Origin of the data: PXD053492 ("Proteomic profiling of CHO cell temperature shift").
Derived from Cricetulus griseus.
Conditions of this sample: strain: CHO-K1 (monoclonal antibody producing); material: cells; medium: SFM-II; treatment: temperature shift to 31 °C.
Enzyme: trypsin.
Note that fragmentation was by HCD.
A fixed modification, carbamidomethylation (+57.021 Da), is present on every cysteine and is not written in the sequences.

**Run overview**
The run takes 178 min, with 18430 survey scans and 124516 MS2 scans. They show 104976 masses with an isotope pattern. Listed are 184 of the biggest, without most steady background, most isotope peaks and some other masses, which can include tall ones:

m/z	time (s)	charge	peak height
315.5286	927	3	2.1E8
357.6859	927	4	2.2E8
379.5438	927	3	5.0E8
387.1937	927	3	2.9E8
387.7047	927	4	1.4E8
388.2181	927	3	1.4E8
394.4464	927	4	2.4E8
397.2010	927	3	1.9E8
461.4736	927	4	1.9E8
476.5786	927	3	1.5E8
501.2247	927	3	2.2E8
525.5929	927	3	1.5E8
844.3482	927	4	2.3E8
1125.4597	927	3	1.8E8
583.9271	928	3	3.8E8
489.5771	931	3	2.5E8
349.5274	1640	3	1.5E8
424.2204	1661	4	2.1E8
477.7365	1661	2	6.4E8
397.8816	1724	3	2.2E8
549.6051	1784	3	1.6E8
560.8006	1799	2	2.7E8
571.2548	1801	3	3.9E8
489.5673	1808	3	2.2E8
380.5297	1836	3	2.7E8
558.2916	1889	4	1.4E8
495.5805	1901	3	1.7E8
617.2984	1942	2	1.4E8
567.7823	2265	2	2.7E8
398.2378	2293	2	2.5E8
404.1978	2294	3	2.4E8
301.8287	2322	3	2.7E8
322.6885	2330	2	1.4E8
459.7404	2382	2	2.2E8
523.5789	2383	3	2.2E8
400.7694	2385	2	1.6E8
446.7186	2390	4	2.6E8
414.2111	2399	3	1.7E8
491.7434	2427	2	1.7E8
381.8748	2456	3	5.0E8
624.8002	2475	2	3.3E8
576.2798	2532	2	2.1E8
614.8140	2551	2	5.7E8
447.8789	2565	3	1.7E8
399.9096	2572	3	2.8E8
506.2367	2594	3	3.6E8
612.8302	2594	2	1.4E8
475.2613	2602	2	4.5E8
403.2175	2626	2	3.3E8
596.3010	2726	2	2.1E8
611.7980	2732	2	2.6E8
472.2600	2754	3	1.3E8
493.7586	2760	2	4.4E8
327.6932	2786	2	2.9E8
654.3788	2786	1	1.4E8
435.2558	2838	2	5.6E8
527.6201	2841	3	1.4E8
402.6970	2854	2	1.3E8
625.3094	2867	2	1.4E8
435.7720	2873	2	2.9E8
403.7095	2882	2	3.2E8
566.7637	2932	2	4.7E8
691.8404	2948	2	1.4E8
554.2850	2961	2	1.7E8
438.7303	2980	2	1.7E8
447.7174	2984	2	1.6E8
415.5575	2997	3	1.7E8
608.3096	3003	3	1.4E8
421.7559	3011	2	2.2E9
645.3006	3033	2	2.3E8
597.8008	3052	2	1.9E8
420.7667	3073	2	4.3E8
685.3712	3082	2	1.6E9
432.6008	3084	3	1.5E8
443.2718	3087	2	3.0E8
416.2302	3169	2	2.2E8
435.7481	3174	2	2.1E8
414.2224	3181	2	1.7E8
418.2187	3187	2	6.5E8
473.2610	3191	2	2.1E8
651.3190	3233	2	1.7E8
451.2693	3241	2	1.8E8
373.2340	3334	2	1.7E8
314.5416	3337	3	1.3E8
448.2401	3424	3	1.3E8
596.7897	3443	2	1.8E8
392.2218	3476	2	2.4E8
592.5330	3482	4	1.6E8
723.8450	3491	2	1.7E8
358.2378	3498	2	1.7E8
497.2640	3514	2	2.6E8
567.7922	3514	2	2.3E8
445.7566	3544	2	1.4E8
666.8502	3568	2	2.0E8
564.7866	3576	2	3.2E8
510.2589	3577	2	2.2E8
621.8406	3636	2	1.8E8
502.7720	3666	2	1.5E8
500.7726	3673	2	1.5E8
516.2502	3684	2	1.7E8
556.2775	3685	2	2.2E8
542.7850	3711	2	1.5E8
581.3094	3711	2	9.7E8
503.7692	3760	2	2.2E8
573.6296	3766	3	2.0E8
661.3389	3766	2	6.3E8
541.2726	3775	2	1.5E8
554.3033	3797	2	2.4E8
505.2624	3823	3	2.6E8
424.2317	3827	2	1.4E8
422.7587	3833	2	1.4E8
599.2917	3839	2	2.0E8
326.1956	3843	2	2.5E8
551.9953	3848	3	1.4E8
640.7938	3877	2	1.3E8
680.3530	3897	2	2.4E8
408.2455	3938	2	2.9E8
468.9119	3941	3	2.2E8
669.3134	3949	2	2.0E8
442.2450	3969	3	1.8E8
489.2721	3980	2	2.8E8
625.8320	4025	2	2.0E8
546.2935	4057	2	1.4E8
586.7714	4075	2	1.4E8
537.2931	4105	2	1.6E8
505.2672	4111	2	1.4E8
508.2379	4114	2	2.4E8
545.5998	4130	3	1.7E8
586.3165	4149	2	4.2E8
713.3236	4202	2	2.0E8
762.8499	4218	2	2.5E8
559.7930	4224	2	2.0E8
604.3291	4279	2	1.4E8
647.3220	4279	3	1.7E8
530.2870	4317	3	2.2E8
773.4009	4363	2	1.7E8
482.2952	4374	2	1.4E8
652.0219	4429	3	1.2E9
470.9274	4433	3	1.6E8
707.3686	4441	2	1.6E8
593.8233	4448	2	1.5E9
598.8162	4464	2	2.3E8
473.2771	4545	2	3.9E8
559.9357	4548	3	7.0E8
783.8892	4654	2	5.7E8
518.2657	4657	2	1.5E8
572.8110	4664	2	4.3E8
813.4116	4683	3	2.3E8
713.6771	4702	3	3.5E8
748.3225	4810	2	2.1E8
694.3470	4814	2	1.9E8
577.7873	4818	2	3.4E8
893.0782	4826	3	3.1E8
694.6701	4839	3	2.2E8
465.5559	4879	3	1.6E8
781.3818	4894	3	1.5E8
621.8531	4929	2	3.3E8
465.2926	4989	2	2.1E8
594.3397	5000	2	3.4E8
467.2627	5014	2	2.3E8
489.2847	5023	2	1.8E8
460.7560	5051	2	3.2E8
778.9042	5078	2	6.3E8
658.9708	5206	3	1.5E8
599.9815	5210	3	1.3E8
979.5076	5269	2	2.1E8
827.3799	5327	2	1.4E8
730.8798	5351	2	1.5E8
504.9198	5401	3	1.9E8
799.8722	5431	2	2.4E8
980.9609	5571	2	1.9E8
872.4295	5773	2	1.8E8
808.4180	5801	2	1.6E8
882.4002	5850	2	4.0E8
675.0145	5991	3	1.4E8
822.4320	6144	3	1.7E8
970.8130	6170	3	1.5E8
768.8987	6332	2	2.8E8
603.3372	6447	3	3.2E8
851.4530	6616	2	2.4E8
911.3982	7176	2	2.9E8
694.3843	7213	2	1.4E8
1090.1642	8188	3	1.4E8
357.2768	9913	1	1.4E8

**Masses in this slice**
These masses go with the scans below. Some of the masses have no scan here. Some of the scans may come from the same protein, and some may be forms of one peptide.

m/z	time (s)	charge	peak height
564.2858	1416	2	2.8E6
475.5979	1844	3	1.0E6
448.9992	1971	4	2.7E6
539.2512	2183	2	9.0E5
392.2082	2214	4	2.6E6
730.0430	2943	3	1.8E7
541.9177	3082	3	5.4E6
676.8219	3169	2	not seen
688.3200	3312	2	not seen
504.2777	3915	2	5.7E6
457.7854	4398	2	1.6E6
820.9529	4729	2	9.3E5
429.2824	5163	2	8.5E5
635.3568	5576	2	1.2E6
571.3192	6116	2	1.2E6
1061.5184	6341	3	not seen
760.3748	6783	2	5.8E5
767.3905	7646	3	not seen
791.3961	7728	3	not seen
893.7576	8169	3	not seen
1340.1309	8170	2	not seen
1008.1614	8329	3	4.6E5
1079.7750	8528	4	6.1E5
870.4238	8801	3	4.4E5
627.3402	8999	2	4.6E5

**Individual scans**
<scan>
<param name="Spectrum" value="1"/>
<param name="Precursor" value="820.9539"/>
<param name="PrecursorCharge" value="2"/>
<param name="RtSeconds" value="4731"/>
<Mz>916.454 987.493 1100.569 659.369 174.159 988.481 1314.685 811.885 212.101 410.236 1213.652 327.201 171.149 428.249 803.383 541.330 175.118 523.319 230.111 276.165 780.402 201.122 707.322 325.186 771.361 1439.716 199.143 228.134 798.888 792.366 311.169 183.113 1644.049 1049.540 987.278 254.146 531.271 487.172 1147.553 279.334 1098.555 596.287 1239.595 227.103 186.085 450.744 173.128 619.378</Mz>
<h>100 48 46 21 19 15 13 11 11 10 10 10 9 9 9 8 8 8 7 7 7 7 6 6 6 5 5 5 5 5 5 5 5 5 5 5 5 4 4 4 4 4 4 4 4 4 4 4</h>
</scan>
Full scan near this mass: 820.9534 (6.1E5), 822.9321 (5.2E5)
Assignment: VVQTLLAPCPLQSSK (0.99)
Assigned peaks:
  659.369 y6
  916.454 y8
  987.493 y9
  1100.569 y10
  1213.652 y11
  1314.685 y12
  199.143 b2
  327.201 b3
  428.249 b4
  541.330 b5
  410.236 b4-H2O
  523.319 b5-H2O
  171.149 a2
  212.101 internal QT-H2O
  228.134 internal VQ
  230.111 internal QT
  596.287 internal PCPLQ

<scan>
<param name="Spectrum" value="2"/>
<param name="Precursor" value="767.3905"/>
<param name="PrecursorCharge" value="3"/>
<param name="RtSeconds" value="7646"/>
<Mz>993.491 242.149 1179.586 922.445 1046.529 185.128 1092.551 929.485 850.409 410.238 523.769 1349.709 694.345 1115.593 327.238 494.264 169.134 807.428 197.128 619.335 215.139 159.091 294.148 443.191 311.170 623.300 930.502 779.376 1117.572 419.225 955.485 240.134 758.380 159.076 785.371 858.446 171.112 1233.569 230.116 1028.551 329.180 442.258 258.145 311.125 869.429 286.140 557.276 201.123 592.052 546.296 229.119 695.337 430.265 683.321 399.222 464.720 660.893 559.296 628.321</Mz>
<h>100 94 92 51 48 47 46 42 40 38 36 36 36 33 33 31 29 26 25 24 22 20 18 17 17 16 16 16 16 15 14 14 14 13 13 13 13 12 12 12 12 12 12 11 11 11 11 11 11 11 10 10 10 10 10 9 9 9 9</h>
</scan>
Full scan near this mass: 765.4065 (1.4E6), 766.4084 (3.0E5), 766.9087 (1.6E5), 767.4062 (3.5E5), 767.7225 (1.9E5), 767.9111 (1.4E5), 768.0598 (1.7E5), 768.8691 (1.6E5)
Assignment: SAAPVMDLLGLDAPVACSIANSK (0.98)
Assigned peaks:
  419.225 y4
  619.335 y6
  779.376 y7
  850.409 y8
  1046.529 y10
  523.769 y10^2+
  1117.572 y11
  559.296 y11^2+
  159.076 b2
  230.116 b3
  557.276 b6
  785.371 b8
  955.485 b10
  258.145 y5-NH3^2+

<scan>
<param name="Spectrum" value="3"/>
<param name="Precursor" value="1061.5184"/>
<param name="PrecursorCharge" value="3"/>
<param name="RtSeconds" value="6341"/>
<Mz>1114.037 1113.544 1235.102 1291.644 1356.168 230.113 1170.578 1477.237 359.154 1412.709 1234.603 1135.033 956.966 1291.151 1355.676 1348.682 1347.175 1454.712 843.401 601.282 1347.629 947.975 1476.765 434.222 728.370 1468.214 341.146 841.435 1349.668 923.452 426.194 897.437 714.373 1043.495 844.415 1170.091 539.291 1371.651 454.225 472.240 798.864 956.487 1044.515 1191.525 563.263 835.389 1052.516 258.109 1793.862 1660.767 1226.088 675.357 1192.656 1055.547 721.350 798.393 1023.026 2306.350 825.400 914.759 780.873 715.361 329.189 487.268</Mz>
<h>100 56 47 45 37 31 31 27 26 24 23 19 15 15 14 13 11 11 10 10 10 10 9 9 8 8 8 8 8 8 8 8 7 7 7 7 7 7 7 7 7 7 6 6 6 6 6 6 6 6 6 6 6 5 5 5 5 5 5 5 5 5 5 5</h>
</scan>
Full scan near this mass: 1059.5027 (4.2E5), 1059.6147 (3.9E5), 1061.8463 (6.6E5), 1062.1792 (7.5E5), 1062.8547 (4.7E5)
Assignment: TQELEIELPSEPRPN(deam)EECLQILESAEK (0.35); TQELEIELPSEPRPNEECLQ(deam)ILESAEK (0.25); TQELEIELPSEPRPNEECLQILESAEK with an M+1 precursor (0.15)
Assigned peaks, assuming the first:
  434.222 y4
  563.263 y5
  1660.767 y14
  1114.037 y19^2+
  1170.578 y20^2+
  1235.102 y21^2+
  1291.644 y22^2+
  1356.168 y23^2+
  1412.709 y24^2+
  1477.237 y25^2+
  230.113 b2
  359.154 b3
  472.240 b4
  601.282 b5
  714.373 b6
  843.401 b7
  956.487 b8
  1226.088 y21-H2O^2+
  1347.175 y23-H2O^2+
  1347.629 y23-NH3^2+
  1468.214 y25-H2O^2+
  341.146 b3-H2O
  454.225 b4-H2O
  825.400 b7-H2O
  1348.682 b12-H2O
  1349.668 b12-NH3
  923.452 b16-H2O^2+
  258.109 internal QE

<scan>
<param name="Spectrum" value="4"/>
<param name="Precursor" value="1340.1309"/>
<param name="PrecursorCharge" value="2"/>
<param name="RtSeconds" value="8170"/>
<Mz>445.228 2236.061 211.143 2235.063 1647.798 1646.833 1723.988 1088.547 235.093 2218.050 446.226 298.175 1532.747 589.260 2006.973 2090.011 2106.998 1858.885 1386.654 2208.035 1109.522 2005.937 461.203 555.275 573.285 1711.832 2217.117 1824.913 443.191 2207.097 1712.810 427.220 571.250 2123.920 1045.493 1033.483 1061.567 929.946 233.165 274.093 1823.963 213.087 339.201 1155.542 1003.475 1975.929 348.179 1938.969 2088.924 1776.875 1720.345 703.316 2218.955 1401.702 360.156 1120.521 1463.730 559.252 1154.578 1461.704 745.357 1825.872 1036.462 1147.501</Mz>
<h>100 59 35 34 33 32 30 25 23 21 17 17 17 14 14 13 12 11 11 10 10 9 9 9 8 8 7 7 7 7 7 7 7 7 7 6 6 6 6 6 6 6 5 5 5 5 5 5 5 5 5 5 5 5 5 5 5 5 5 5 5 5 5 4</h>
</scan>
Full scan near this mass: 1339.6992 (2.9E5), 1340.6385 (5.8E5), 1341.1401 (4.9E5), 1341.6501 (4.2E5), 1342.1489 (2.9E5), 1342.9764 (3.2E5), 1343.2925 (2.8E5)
Assignment: FLGPEIFFHPEFANPDFTQPISE (0.90)
Assigned peaks:
  235.093 y2
  348.179 y3
  445.228 y4
  573.285 y5
  1033.483 y9
  1088.547 b9
  1461.704 b12
  1532.747 b13
  1858.885 b16
  929.946 b16^2+
  2005.937 b17
  1003.475 b17^2+
  2106.998 b18
  2235.063 b19
  427.220 y4-H2O
  555.275 y5-H2O
  2090.011 b18-NH3
  1045.493 b18-NH3^2+
  2218.050 b19-NH3
  1109.522 b19-NH3^2+
  233.165 a2
  211.143 internal PI
  213.087 internal PD
  298.175 internal PIS
  339.201 internal QPI
  360.156 internal PDF
  461.203 internal PDFT
  559.252 internal PEFAN
  589.260 internal PDFTQ
  2236.061 b19 13C

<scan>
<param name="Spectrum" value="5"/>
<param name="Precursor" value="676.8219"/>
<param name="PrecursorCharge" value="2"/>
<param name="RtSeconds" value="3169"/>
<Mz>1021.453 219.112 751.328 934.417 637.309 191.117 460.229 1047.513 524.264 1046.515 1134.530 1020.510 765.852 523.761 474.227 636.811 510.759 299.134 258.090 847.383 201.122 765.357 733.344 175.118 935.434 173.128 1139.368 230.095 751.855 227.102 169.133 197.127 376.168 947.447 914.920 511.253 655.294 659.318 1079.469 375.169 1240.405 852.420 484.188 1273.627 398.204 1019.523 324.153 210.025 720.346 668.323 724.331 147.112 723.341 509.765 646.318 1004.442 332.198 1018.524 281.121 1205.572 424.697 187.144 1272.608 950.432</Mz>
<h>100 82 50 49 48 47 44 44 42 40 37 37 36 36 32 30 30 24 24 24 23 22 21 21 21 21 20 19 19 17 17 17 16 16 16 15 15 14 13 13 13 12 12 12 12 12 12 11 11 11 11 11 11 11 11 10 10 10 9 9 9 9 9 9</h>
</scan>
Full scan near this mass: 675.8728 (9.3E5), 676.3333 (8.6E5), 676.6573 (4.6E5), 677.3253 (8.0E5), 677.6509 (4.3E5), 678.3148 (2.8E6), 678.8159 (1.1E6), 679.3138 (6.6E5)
Assignment: FALSSNSQDEVR (0.99)
Assigned peaks:
  175.118 y1
  646.318 y5
  733.344 y6
  847.383 y7
  934.417 y8
  1021.453 y9
  1134.530 y10
  1205.572 y11
  219.112 b2
  332.198 b3
  950.432 b9
  1079.469 b10
  1004.442 y9-NH3
  191.117 a2
  668.323 precursor-NH3^2+

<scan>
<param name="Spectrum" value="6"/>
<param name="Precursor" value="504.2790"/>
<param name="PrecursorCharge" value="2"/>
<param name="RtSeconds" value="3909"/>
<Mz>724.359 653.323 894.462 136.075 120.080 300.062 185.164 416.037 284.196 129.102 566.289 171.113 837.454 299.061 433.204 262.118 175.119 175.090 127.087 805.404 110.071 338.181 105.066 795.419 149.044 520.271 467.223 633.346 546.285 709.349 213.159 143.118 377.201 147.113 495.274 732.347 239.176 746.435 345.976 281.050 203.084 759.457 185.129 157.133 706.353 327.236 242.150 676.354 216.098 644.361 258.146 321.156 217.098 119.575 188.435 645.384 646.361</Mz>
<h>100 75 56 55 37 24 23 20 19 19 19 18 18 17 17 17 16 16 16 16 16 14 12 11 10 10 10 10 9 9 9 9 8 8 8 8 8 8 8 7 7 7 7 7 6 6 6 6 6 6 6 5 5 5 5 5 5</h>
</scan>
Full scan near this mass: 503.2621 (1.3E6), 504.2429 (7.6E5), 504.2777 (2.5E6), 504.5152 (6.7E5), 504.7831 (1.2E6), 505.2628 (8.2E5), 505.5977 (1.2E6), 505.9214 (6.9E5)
Assignment: LGLASVEYR (0.99)
Assigned peaks:
  175.119 y1
  338.181 y2
  467.223 y3
  566.289 y4
  653.323 y5
  724.359 y6
  894.462 y8
  171.113 b2
  284.196 b3
  321.156 y2-NH3
  706.353 y6-H2O
  143.118 a2
  495.274 precursor-H2O^2+
  157.133 internal LA-CO
  185.129 internal LA
  242.150 internal GLA
  258.146 internal ASV
  136.075 Y immonium

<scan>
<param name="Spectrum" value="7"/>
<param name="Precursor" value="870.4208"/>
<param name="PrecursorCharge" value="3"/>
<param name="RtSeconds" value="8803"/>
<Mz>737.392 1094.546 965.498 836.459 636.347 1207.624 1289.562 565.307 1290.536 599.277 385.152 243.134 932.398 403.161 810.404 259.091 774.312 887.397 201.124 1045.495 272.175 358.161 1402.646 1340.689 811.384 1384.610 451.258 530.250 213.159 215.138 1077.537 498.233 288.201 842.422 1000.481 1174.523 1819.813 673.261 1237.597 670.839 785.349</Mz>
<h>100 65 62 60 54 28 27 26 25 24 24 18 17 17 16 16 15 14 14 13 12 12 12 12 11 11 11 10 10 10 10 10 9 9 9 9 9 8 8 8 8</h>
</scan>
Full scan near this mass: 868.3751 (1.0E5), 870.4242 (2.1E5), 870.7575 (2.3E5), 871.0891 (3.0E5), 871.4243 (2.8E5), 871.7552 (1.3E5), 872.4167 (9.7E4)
Assignment: ESWLTGEEIEDIIEEVTANYIR (0.99)
Assigned peaks:
  288.201 y2
  451.258 y3
  565.307 y4
  636.347 y5
  737.392 y6
  836.459 y7
  965.498 y8
  1094.546 y9
  1207.624 y10
  403.161 b3
  932.398 b8
  1045.495 b9
  1174.523 b10
  1289.562 b11
  1402.646 b12
  1077.537 y9-NH3
  385.152 b3-H2O
  498.233 b4-H2O
  599.277 b5-H2O
  785.349 b7-H2O
  1384.610 b12-H2O
  201.124 internal VT
  215.138 internal LT
  243.134 internal EI
  259.091 internal EE
  358.161 internal IED

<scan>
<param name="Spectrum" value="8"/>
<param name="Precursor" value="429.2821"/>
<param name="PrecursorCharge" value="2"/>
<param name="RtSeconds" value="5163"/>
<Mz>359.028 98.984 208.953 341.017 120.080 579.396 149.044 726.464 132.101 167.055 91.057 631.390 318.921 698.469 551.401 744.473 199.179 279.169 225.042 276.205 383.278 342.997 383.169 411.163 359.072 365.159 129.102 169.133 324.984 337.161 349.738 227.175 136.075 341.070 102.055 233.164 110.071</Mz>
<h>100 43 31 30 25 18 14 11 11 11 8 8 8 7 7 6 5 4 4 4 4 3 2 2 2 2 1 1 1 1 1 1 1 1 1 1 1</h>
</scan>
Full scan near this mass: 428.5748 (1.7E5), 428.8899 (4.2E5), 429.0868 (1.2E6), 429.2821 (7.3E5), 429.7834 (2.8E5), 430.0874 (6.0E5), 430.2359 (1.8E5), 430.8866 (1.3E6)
Assignment: IIRPVFL (0.95)
Assigned peaks:
  132.101 y1
  279.169 y2
  631.390 y5
  744.473 y6
  227.175 b2
  383.278 b3
  579.396 b5
  726.464 b6
  199.179 a2
  551.401 a5
  698.469 a6
  120.080 F immonium

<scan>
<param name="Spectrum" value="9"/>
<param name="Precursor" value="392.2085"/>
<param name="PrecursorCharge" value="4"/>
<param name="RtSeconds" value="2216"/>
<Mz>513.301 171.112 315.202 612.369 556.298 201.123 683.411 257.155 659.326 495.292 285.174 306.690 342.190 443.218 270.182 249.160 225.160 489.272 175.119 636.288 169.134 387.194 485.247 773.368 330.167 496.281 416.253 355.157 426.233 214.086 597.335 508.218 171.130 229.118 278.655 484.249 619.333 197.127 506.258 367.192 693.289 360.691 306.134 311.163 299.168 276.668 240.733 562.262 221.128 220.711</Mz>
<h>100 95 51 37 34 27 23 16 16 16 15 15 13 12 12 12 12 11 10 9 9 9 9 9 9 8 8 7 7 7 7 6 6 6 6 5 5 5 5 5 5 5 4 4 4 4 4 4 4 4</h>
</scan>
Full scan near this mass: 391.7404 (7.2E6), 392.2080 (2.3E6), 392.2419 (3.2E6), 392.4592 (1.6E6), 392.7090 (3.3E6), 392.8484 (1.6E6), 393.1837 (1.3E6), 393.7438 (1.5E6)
Assignment: TERPLPVNPYHSR (0.90)
Assigned peaks:
  175.119 y1
  562.262 y4
  659.326 y5
  330.167 y5^2+
  773.368 y6
  485.247 y8^2+
  387.194 b3
  484.249 b4
  597.335 b5
  299.168 b5^2+
Apparently also in the isolation window: VAVPTPAK, 2+, precursor 391.74. Ions: b2 171.112, b3 270.182, y3 315.202, y5 513.301, y6 612.369, y7 683.411

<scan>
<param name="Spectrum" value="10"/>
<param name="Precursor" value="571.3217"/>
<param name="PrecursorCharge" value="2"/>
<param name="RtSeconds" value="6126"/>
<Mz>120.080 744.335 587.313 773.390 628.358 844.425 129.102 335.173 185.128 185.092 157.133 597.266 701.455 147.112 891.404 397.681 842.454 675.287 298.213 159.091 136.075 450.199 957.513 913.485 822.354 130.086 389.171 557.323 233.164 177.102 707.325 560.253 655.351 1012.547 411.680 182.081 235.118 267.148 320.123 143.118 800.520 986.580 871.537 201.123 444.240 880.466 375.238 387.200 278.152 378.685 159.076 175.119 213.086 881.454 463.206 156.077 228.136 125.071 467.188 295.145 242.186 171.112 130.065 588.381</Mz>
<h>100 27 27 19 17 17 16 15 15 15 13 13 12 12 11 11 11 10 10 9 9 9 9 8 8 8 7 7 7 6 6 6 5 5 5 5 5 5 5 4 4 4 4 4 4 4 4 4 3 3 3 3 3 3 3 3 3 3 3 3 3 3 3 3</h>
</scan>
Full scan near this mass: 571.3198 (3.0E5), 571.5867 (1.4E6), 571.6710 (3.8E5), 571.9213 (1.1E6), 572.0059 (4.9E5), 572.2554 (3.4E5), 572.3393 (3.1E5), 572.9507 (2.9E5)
Assignment: ALLAWPDLSR (0.99)
Assigned peaks:
  175.119 y1
  375.238 y3
  587.313 y5
  773.390 y6
  387.200 y6^2+
  844.425 y7
  957.513 y8
  185.128 b2
  298.213 b3
  378.685 y6-NH3^2+
  157.133 a2
  159.091 W immonium
Apparently also in the isolation window: DPPHNNFFFFDGMK, 3+, precursor 571.59. Ions: y1 147.112, b2 213.086, y2 278.152, y3 335.173, y4 450.199, y5 597.266, b6 675.287, y6 744.335, b7 822.354, y7 891.404

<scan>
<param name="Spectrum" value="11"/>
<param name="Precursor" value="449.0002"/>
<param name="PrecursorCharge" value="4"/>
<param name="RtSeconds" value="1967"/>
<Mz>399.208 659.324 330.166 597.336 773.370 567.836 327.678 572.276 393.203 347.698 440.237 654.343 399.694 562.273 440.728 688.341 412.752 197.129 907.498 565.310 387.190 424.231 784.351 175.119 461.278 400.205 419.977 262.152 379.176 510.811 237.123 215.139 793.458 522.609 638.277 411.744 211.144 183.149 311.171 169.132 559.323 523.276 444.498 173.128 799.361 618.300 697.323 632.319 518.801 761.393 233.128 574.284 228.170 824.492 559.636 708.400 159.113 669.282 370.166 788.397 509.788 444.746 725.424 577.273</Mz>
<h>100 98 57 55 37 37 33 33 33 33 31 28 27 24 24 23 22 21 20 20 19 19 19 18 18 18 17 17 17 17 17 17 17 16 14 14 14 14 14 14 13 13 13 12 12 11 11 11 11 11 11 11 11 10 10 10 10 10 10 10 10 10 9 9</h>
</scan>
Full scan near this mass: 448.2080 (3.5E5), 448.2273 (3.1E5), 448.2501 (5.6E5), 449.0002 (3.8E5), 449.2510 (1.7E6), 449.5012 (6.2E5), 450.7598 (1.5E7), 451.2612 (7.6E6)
Compared with scan 9, this peptide measures about 227.17 Da heavier. The peaks in common include scan 9's y1, y4, y5, y5^2+ and y6. Moved by the same mass, divided by the ion's charge: scan 9's b5 to 824.492 (b7 here), b5^2+ to 412.752 (b7^2+ here).
Assignment: VKTERPLPVNPYHSR (0.99)
Assigned peaks:
  175.119 y1
  262.152 y2
  399.208 y3
  562.273 y4
  659.324 y5
  330.166 y5^2+
  773.370 y6
  387.190 y6^2+
  522.609 y13^3+
  565.310 y14^3+
  424.231 y14^4+
  228.170 b2
  824.492 b7
  412.752 b7^2+
  461.278 b8^2+
  510.811 b9^2+
  567.836 b10^2+
  211.144 b2-NH3
  597.336 b5-NH3
  347.698 b6-NH3^2+
  559.323 b10-NH3^2+
  444.498 precursor-H2O^4+
  444.746 precursor-NH3^4+
  169.132 internal PV-CO
  197.129 internal PV
  311.171 internal PVN

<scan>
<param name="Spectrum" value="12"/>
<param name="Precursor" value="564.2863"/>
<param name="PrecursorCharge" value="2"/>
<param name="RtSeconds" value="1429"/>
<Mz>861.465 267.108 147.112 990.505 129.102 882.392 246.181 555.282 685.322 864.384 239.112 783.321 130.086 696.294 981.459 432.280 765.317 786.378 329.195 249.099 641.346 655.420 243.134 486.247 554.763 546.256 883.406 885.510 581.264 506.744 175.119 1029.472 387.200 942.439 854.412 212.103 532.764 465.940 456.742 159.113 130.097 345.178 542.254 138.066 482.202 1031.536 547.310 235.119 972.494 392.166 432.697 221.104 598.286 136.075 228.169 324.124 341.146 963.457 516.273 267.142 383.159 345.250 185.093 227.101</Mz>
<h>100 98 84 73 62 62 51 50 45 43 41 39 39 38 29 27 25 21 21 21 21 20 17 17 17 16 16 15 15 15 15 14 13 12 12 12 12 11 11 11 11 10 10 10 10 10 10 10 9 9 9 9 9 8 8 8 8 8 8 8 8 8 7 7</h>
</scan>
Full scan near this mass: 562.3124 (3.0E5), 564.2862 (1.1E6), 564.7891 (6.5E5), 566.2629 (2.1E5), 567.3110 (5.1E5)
Assignment: HESQVDSVVK (0.99)
Assigned peaks:
  147.112 y1
  246.181 y2
  345.250 y3
  432.280 y4
  547.310 y5
  861.465 y8
  990.505 y9
  267.108 b2
  482.202 b4
  581.264 b5
  696.294 b6
  783.321 b7
  392.166 b7^2+
  882.392 b8
  981.459 b9
  129.102 y1-H2O
  130.086 y1-NH3
  228.169 y2-H2O
  972.494 y9-H2O
  249.099 b2-H2O
  765.317 b7-H2O
  383.159 b7-H2O^2+
  864.384 b8-H2O
  432.697 b8-H2O^2+
  963.457 b9-H2O
  239.112 a2
  555.282 precursor-H2O^2+

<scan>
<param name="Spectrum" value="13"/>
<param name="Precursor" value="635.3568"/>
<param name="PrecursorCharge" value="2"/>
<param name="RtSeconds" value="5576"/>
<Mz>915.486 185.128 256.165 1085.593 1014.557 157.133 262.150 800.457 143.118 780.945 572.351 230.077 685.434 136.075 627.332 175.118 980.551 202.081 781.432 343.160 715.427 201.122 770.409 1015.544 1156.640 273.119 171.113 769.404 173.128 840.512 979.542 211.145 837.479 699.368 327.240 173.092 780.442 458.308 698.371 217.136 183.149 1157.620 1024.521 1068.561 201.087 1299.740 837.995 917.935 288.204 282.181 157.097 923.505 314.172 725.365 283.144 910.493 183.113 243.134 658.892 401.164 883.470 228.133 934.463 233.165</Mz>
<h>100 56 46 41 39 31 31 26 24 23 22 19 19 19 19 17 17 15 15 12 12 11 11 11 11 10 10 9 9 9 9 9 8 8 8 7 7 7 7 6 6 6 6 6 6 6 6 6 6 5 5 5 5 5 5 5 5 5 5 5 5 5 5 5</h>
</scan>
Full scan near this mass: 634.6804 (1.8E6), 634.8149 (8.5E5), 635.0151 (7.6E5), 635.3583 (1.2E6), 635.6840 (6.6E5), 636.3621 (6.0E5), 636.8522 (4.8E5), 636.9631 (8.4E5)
Assignment: LAAVDDINAVLR (0.99)
Assigned peaks:
  175.118 y1
  288.204 y2
  458.308 y4
  572.351 y5
  685.434 y6
  800.457 y7
  915.486 y8
  1014.557 y9
  1085.593 y10
  1156.640 y11
  185.128 b2
  256.165 b3
  698.371 b7
  1068.561 y10-NH3
  157.133 a2
  143.118 internal AV-CO
  171.113 internal AV
  228.133 internal IN
  343.160 internal DIN
  401.164 internal AVDD

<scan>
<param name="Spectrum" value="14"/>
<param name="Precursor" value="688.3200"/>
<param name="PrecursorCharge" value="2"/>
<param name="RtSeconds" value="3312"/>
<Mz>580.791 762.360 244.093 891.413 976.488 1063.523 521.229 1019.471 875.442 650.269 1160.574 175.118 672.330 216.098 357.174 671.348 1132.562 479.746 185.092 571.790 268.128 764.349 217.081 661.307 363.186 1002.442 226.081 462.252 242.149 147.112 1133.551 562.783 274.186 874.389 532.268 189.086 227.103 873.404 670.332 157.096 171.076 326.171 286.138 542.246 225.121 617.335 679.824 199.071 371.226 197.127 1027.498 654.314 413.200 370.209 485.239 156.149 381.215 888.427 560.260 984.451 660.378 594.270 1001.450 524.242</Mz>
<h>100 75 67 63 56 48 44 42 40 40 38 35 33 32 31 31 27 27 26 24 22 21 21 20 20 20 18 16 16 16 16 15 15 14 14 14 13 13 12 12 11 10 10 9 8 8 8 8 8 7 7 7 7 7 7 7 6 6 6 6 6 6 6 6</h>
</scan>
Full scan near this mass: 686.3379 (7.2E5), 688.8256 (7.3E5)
Assignment: NELQQLEGSSDR (0.99)
Assigned peaks:
  175.118 y1
  521.229 y5
  650.269 y6
  891.413 y8
  1019.471 y9
  1132.562 y10
  244.093 b2
  357.174 b3
  485.239 b4
  873.404 y8-H2O
  874.389 y8-NH3
  1001.450 y9-H2O
  1002.442 y9-NH3
  226.081 b2-H2O
  216.098 a2
  370.209 internal LQQ
Apparently also in the isolation window: TDPSTLTEEEVR, 2+, precursor 688.83. Ions: b2 217.081, y2 274.186, y4 532.268, y6 762.360, y7 875.442, y8 976.488, y9 1063.523, y10 1160.574

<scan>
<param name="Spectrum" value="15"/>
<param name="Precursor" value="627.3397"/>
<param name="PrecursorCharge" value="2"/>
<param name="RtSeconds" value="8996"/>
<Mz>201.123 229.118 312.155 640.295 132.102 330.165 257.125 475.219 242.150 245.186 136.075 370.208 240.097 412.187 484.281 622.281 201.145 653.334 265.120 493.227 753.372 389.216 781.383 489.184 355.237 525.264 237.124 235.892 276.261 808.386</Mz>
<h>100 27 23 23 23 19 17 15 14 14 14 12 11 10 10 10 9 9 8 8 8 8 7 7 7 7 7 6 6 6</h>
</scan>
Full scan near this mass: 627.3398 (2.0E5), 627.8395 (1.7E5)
Assignment: DITYFIQQLL (0.99)
Assigned peaks:
  132.102 y1
  245.186 y2
  229.118 b2
  330.165 b3
  493.227 b4
  640.295 b5
  753.372 b6
  484.281 y4-NH3
  312.155 b3-H2O
  475.219 b4-H2O
  622.281 b5-H2O
  201.123 a2
  237.124 internal TY-CO
  242.150 internal IQ
  257.125 internal QQ
  265.120 internal TY
  370.208 internal IQQ
  389.216 internal FIQ
  412.187 internal TYF
  136.075 Y immonium

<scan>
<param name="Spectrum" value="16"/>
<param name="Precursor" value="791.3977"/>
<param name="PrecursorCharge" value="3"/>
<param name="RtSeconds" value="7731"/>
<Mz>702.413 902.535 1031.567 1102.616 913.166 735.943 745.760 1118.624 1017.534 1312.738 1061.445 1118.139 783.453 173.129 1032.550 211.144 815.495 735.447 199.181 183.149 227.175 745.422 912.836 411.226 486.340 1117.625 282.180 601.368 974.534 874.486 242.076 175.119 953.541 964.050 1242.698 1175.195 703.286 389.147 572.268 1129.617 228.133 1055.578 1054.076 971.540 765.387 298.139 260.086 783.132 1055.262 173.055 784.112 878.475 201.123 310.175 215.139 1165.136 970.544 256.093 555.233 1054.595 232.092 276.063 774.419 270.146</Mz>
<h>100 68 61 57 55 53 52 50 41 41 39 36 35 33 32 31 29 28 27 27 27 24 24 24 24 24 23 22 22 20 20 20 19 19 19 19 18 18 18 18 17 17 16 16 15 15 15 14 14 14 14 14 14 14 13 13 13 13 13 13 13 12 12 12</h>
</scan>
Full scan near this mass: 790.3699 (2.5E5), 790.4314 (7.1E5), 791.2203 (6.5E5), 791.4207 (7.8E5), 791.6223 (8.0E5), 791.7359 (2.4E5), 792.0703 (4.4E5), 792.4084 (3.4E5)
Assignment: SINQESCIQPLAESITDVLVR (0.90)
Assigned peaks:
  175.119 y1
  486.340 y4
  601.368 y5
  702.413 y6
  815.495 y7
  902.535 y8
  1031.567 y9
  1102.616 y10
  1312.738 y12
  201.123 b2
  572.268 b5
  298.139 b3-NH3
  555.233 b5-NH3
  173.129 a2
  282.180 internal PLA
  411.226 internal PLAE

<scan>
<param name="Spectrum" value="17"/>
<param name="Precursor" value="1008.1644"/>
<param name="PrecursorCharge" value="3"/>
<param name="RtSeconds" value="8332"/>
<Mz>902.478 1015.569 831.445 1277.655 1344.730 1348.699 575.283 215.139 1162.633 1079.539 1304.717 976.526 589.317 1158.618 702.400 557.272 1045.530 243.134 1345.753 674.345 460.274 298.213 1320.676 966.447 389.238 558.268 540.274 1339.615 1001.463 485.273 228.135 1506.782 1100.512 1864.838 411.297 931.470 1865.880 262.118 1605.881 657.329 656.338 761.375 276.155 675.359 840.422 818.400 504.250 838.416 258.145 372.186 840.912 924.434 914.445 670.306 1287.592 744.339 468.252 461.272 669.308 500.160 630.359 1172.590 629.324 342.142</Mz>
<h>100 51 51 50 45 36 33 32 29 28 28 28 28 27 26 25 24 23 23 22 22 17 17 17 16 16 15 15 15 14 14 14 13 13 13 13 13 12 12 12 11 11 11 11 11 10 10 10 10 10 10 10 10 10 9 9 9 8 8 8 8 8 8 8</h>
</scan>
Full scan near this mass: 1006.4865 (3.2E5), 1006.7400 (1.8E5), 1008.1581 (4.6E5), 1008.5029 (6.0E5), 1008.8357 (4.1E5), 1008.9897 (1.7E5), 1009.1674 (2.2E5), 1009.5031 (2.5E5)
Assignment: ELFNAVSGLNISADNEADFLAEIEALEK (0.99)
Assigned peaks:
  276.155 y2
  389.238 y3
  460.274 y4
  589.317 y5
  702.400 y6
  831.445 y7
  902.478 y8
  1015.569 y9
  1162.633 y10
  1277.655 y11
  1348.699 y12
  243.134 b2
  504.250 b4
  575.283 b5
  674.345 b6
  761.375 b7
  818.400 b8
  1045.530 b10
  1158.618 b11
  258.145 y2-H2O
  924.434 y17-NH3^2+
  372.186 b3-H2O
  557.272 b5-H2O
  656.338 b6-H2O
  657.329 b6-NH3
  914.445 b9-NH3
  215.139 a2
  228.135 internal LN
  262.118 internal FN

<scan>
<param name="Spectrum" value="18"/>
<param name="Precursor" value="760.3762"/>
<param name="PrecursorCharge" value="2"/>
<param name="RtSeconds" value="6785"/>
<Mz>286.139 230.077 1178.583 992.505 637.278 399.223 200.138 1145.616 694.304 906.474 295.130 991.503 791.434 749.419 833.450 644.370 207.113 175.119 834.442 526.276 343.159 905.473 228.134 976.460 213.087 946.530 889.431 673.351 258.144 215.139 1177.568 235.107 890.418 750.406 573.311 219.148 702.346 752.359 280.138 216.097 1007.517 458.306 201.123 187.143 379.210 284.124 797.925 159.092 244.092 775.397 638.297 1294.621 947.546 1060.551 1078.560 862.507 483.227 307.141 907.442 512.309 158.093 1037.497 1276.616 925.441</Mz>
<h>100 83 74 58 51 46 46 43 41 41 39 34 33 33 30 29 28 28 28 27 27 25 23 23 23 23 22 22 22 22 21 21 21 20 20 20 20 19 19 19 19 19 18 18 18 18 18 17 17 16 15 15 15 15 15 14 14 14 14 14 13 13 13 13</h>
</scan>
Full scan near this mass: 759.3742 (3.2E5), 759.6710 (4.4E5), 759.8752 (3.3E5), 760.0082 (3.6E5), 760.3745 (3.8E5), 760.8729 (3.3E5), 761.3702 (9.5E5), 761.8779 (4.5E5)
Assignment: DNIWSASEELLSR (0.90)
Assigned peaks:
  175.119 y1
  991.503 y9
  230.077 b2
  343.159 b3
  158.093 y1-NH3
  159.092 W immonium

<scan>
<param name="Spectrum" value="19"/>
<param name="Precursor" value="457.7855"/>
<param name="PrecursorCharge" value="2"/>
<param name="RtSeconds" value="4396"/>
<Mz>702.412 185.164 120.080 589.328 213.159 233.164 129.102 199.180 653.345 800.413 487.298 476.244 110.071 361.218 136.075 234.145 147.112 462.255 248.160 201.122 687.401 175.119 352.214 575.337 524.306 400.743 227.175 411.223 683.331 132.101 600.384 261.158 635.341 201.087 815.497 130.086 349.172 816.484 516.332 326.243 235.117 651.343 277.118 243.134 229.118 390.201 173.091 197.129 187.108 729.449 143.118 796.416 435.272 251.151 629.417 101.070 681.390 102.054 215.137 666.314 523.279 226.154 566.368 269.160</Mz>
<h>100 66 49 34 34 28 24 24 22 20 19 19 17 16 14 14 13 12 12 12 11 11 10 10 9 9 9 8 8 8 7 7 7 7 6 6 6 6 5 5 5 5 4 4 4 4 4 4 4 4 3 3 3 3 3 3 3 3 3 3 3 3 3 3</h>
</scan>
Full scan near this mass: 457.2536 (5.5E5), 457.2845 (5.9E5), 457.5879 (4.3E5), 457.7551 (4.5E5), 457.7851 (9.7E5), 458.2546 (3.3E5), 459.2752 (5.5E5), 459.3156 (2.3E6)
Assignment: VILLDVSR (0.99)
Assigned peaks:
  175.119 y1
  361.218 y3
  476.244 y4
  589.328 y5
  702.412 y6
  815.497 y7
  213.159 b2
  326.243 b3
  185.164 a2

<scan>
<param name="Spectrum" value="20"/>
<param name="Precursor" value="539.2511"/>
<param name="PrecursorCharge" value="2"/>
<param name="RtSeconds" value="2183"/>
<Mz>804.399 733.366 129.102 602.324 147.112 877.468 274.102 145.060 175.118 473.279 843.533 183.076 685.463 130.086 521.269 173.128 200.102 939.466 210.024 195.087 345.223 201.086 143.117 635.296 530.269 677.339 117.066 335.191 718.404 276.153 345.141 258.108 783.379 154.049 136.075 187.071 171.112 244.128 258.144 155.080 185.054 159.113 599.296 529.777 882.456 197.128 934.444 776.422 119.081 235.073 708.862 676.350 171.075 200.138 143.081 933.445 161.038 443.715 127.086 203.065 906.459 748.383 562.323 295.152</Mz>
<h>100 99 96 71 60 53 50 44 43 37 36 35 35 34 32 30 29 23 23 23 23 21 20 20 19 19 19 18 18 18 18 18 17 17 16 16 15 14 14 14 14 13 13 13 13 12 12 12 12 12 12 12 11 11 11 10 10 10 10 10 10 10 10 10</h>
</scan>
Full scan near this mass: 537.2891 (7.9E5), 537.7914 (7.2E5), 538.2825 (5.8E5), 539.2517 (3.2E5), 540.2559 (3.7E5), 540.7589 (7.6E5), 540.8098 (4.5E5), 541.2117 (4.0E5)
Assignment: SGEAMEQGLR (0.99)
Assigned peaks:
  175.118 y1
  345.223 y3
  473.279 y4
  602.324 y5
  733.366 y6
  804.399 y7
  933.445 y8
  145.060 b2
  274.102 b3
  345.141 b4
  117.066 a2
  258.108 internal GEA
  934.444 y8 13C

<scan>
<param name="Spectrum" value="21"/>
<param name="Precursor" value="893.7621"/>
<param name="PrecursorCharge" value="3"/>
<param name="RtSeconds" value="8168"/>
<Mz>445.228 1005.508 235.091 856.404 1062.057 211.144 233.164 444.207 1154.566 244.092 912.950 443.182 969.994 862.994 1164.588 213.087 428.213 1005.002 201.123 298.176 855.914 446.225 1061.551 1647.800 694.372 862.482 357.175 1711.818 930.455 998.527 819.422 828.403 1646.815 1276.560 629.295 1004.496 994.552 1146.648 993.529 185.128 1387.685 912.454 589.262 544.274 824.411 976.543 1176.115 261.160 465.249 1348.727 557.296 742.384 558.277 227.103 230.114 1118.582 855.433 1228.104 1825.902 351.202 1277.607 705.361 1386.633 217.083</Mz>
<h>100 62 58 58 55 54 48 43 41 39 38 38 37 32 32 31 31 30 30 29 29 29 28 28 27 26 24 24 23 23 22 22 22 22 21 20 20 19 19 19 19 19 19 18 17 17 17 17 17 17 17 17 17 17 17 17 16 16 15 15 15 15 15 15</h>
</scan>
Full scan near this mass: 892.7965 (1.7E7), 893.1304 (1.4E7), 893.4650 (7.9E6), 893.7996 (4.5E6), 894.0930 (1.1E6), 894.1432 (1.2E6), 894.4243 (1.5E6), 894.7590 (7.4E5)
Assignment: FLGPEIFFHPEFANPDFTQPISE (0.60)
Assigned peaks:
  235.091 y2
  445.228 y4
  261.160 b2
  544.274 b5
  217.083 y2-H2O
  233.164 a2

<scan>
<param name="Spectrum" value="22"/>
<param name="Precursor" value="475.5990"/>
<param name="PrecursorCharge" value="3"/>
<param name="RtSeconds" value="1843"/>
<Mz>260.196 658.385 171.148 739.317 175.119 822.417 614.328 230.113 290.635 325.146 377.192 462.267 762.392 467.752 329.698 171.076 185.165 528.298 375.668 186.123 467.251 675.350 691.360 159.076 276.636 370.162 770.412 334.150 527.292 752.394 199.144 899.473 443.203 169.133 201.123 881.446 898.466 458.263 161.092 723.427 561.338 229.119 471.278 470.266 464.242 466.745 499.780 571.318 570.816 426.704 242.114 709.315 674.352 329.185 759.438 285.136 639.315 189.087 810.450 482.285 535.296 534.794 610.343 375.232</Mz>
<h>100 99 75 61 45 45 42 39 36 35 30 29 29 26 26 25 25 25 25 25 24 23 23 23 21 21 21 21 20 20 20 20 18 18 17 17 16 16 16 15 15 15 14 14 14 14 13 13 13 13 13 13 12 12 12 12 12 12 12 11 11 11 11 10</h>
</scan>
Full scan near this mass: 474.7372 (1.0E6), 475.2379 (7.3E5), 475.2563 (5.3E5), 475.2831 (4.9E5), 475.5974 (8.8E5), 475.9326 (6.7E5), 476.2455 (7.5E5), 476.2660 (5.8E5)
Assignment: VVSAAVQAQHSVTK (0.90)
Assigned peaks:
  571.318 y5
  770.412 y7
  898.466 y8
  534.794 y10^2+
  199.144 b2
  881.446 y8-NH3
  171.148 a2
  535.296 y10^2+ 13C
Apparently also in the isolation window: HFTGHSTPVSSLR, 3+, precursor 475.91. Ions: y1 175.119, b2 285.136, y3 375.232, b4 443.203, y4 462.267, y5 561.338, y6 658.385, y7 759.438

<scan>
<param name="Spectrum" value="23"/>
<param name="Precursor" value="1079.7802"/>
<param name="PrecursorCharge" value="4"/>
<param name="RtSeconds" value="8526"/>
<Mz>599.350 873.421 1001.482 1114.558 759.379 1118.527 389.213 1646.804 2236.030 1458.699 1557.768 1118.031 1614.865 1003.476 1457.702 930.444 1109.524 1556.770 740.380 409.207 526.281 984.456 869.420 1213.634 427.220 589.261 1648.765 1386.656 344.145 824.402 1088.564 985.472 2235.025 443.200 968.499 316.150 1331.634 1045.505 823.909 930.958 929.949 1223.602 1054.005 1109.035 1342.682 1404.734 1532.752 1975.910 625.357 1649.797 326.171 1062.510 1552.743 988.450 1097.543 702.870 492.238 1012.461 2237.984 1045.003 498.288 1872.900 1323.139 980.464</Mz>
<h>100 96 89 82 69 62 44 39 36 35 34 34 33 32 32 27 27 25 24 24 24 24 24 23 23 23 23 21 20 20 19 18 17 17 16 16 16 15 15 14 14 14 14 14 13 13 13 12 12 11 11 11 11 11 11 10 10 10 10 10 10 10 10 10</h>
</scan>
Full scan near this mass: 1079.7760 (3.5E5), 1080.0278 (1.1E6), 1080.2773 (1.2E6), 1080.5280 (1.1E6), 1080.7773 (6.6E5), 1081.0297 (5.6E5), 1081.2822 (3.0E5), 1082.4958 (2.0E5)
Compared with scan 4, the neutral mass is about 1636.84 Da heavier. Shared peaks include that scan's b9, b13, b16^2+, b17^2+ and b19.
Assignment: FLGPEIFFHPEFANPDFTQPISEVVDEVIQNCPIDVR (0.90)
Assigned peaks:
  389.213 y3
  599.350 y5
  759.379 y6
  873.421 y7
  1001.482 y8
  1114.558 y9
  1213.634 y10
  1342.682 y11
  1457.702 y12
  1556.770 y13
  1088.564 b9
  1532.752 b13
  1646.804 b14
  823.909 b14^2+
  929.949 b16^2+
  1003.476 b17^2+
  1054.005 b18^2+
  2235.025 b19
  1118.031 b19^2+
  984.456 y8-NH3
  492.238 y8-H2O^2+
  1097.543 y9-NH3
  1045.003 b18-H2O^2+
  1109.035 b19-H2O^2+
  1109.524 b19-NH3^2+
  1649.797 b29-NH3^2+
  316.150 internal SEV
  326.171 internal PID
  344.145 internal VDE
  427.220 internal PISE
  589.261 internal PDFTQ
  625.357 internal PISEVV
  930.444 b16^2+ 13C
  1045.505 b18-H2O^2+ 13C
  1118.527 b19^2+ 13C
  1458.699 y12 13C
  1557.768 y13 13C
  2236.030 b19 13C

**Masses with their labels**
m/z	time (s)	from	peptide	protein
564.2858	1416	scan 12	HESQVDSVVK	Reep5
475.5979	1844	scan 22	VVSAAVQAQHSVTK	Rab3gap2
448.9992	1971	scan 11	VKTERPLPVNPYHSR	Ndufa8
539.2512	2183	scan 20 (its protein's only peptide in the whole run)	SGEAMEQGLR	Uprt (rests on one peptide)
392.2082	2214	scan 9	TERPLPVNPYHSR	Ndufa8
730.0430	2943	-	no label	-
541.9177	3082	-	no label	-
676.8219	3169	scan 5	FALSSNSQDEVR	HMGCR
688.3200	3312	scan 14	NELQQLEGSSDR	Rad50
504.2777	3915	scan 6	LGLASVEYR	Cd59
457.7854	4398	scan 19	VILLDVSR	Rab3gap2
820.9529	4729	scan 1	VVQTLLAPCPLQSSK	Lmf2
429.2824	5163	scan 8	IIRPVFL	Reep5
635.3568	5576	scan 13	LAAVDDINAVLR	Iqgap2
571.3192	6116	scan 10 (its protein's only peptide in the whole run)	ALLAWPDLSR	DUF4939 domain-containing protein (A0A061HUN2) (rests on one peptide)
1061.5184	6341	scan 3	TQELEIELPSEPRPN(deam)EECLQILESAEK (only a guess)	HMGCR, if the peptide is right
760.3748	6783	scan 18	DNIWSASEELLSR	Iqgap2
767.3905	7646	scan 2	SAAPVMDLLGLDAPVACSIANSK	Smap2
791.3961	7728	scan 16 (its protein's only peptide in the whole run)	SINQESCIQPLAESITDVLVR	Putative induced myeloid leukemia cell differentiation protein Mcl-1 like protein (A0A061HVH2) (rests on one peptide)
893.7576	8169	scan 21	FLGPEIFFHPEFANPDFTQPISE (uncertain)	Actr3, if the peptide is right
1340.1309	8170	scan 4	FLGPEIFFHPEFANPDFTQPISE	Actr3
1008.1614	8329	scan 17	ELFNAVSGLNISADNEADFLAEIEALEK	Riok3
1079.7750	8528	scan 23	FLGPEIFFHPEFANPDFTQPISEVVDEVIQNCPIDVR	Actr3
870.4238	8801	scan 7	ESWLTGEEIEDIIEEVTANYIR	Iqgap2
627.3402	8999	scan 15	DITYFIQQLL	Actr3

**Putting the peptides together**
- Scans 4, 15 and 23: 3 peptides of Actin-related protein 3 (Actr3, G3GZE6). These scans cover residues 199-208 and 276-312 of its 418 residues. Scan 21 may belong here too.
- Scans 7, 13 and 18: 3 peptides of IQ motif containing GTPase activating protein 2 (Iqgap2, A0A8C2MQW5). These scans cover residues 304-315 and 632-666 of its 1575 residues.
- Scans 8 and 12: 2 peptides of Receptor expression-enhancing protein (Reep5, A0A8C2QFU2). These scans cover residues 140-146 and 148-157 of its 189 residues.
- Scans 9 and 11: 2 peptides of NADH dehydrogenase [ubiquinone] 1 alpha subcomplex subunit 8 (Ndufa8, G3IBT8). These scans cover residues 131-145 of its 172 residues.
- Scans 19 and 22: 2 peptides of RAB3 GTPase activating protein subunit 2 (Rab3gap2, A0A8C2LGW3). These scans cover residues 407-414 and 1219-1232 of its 1389 residues.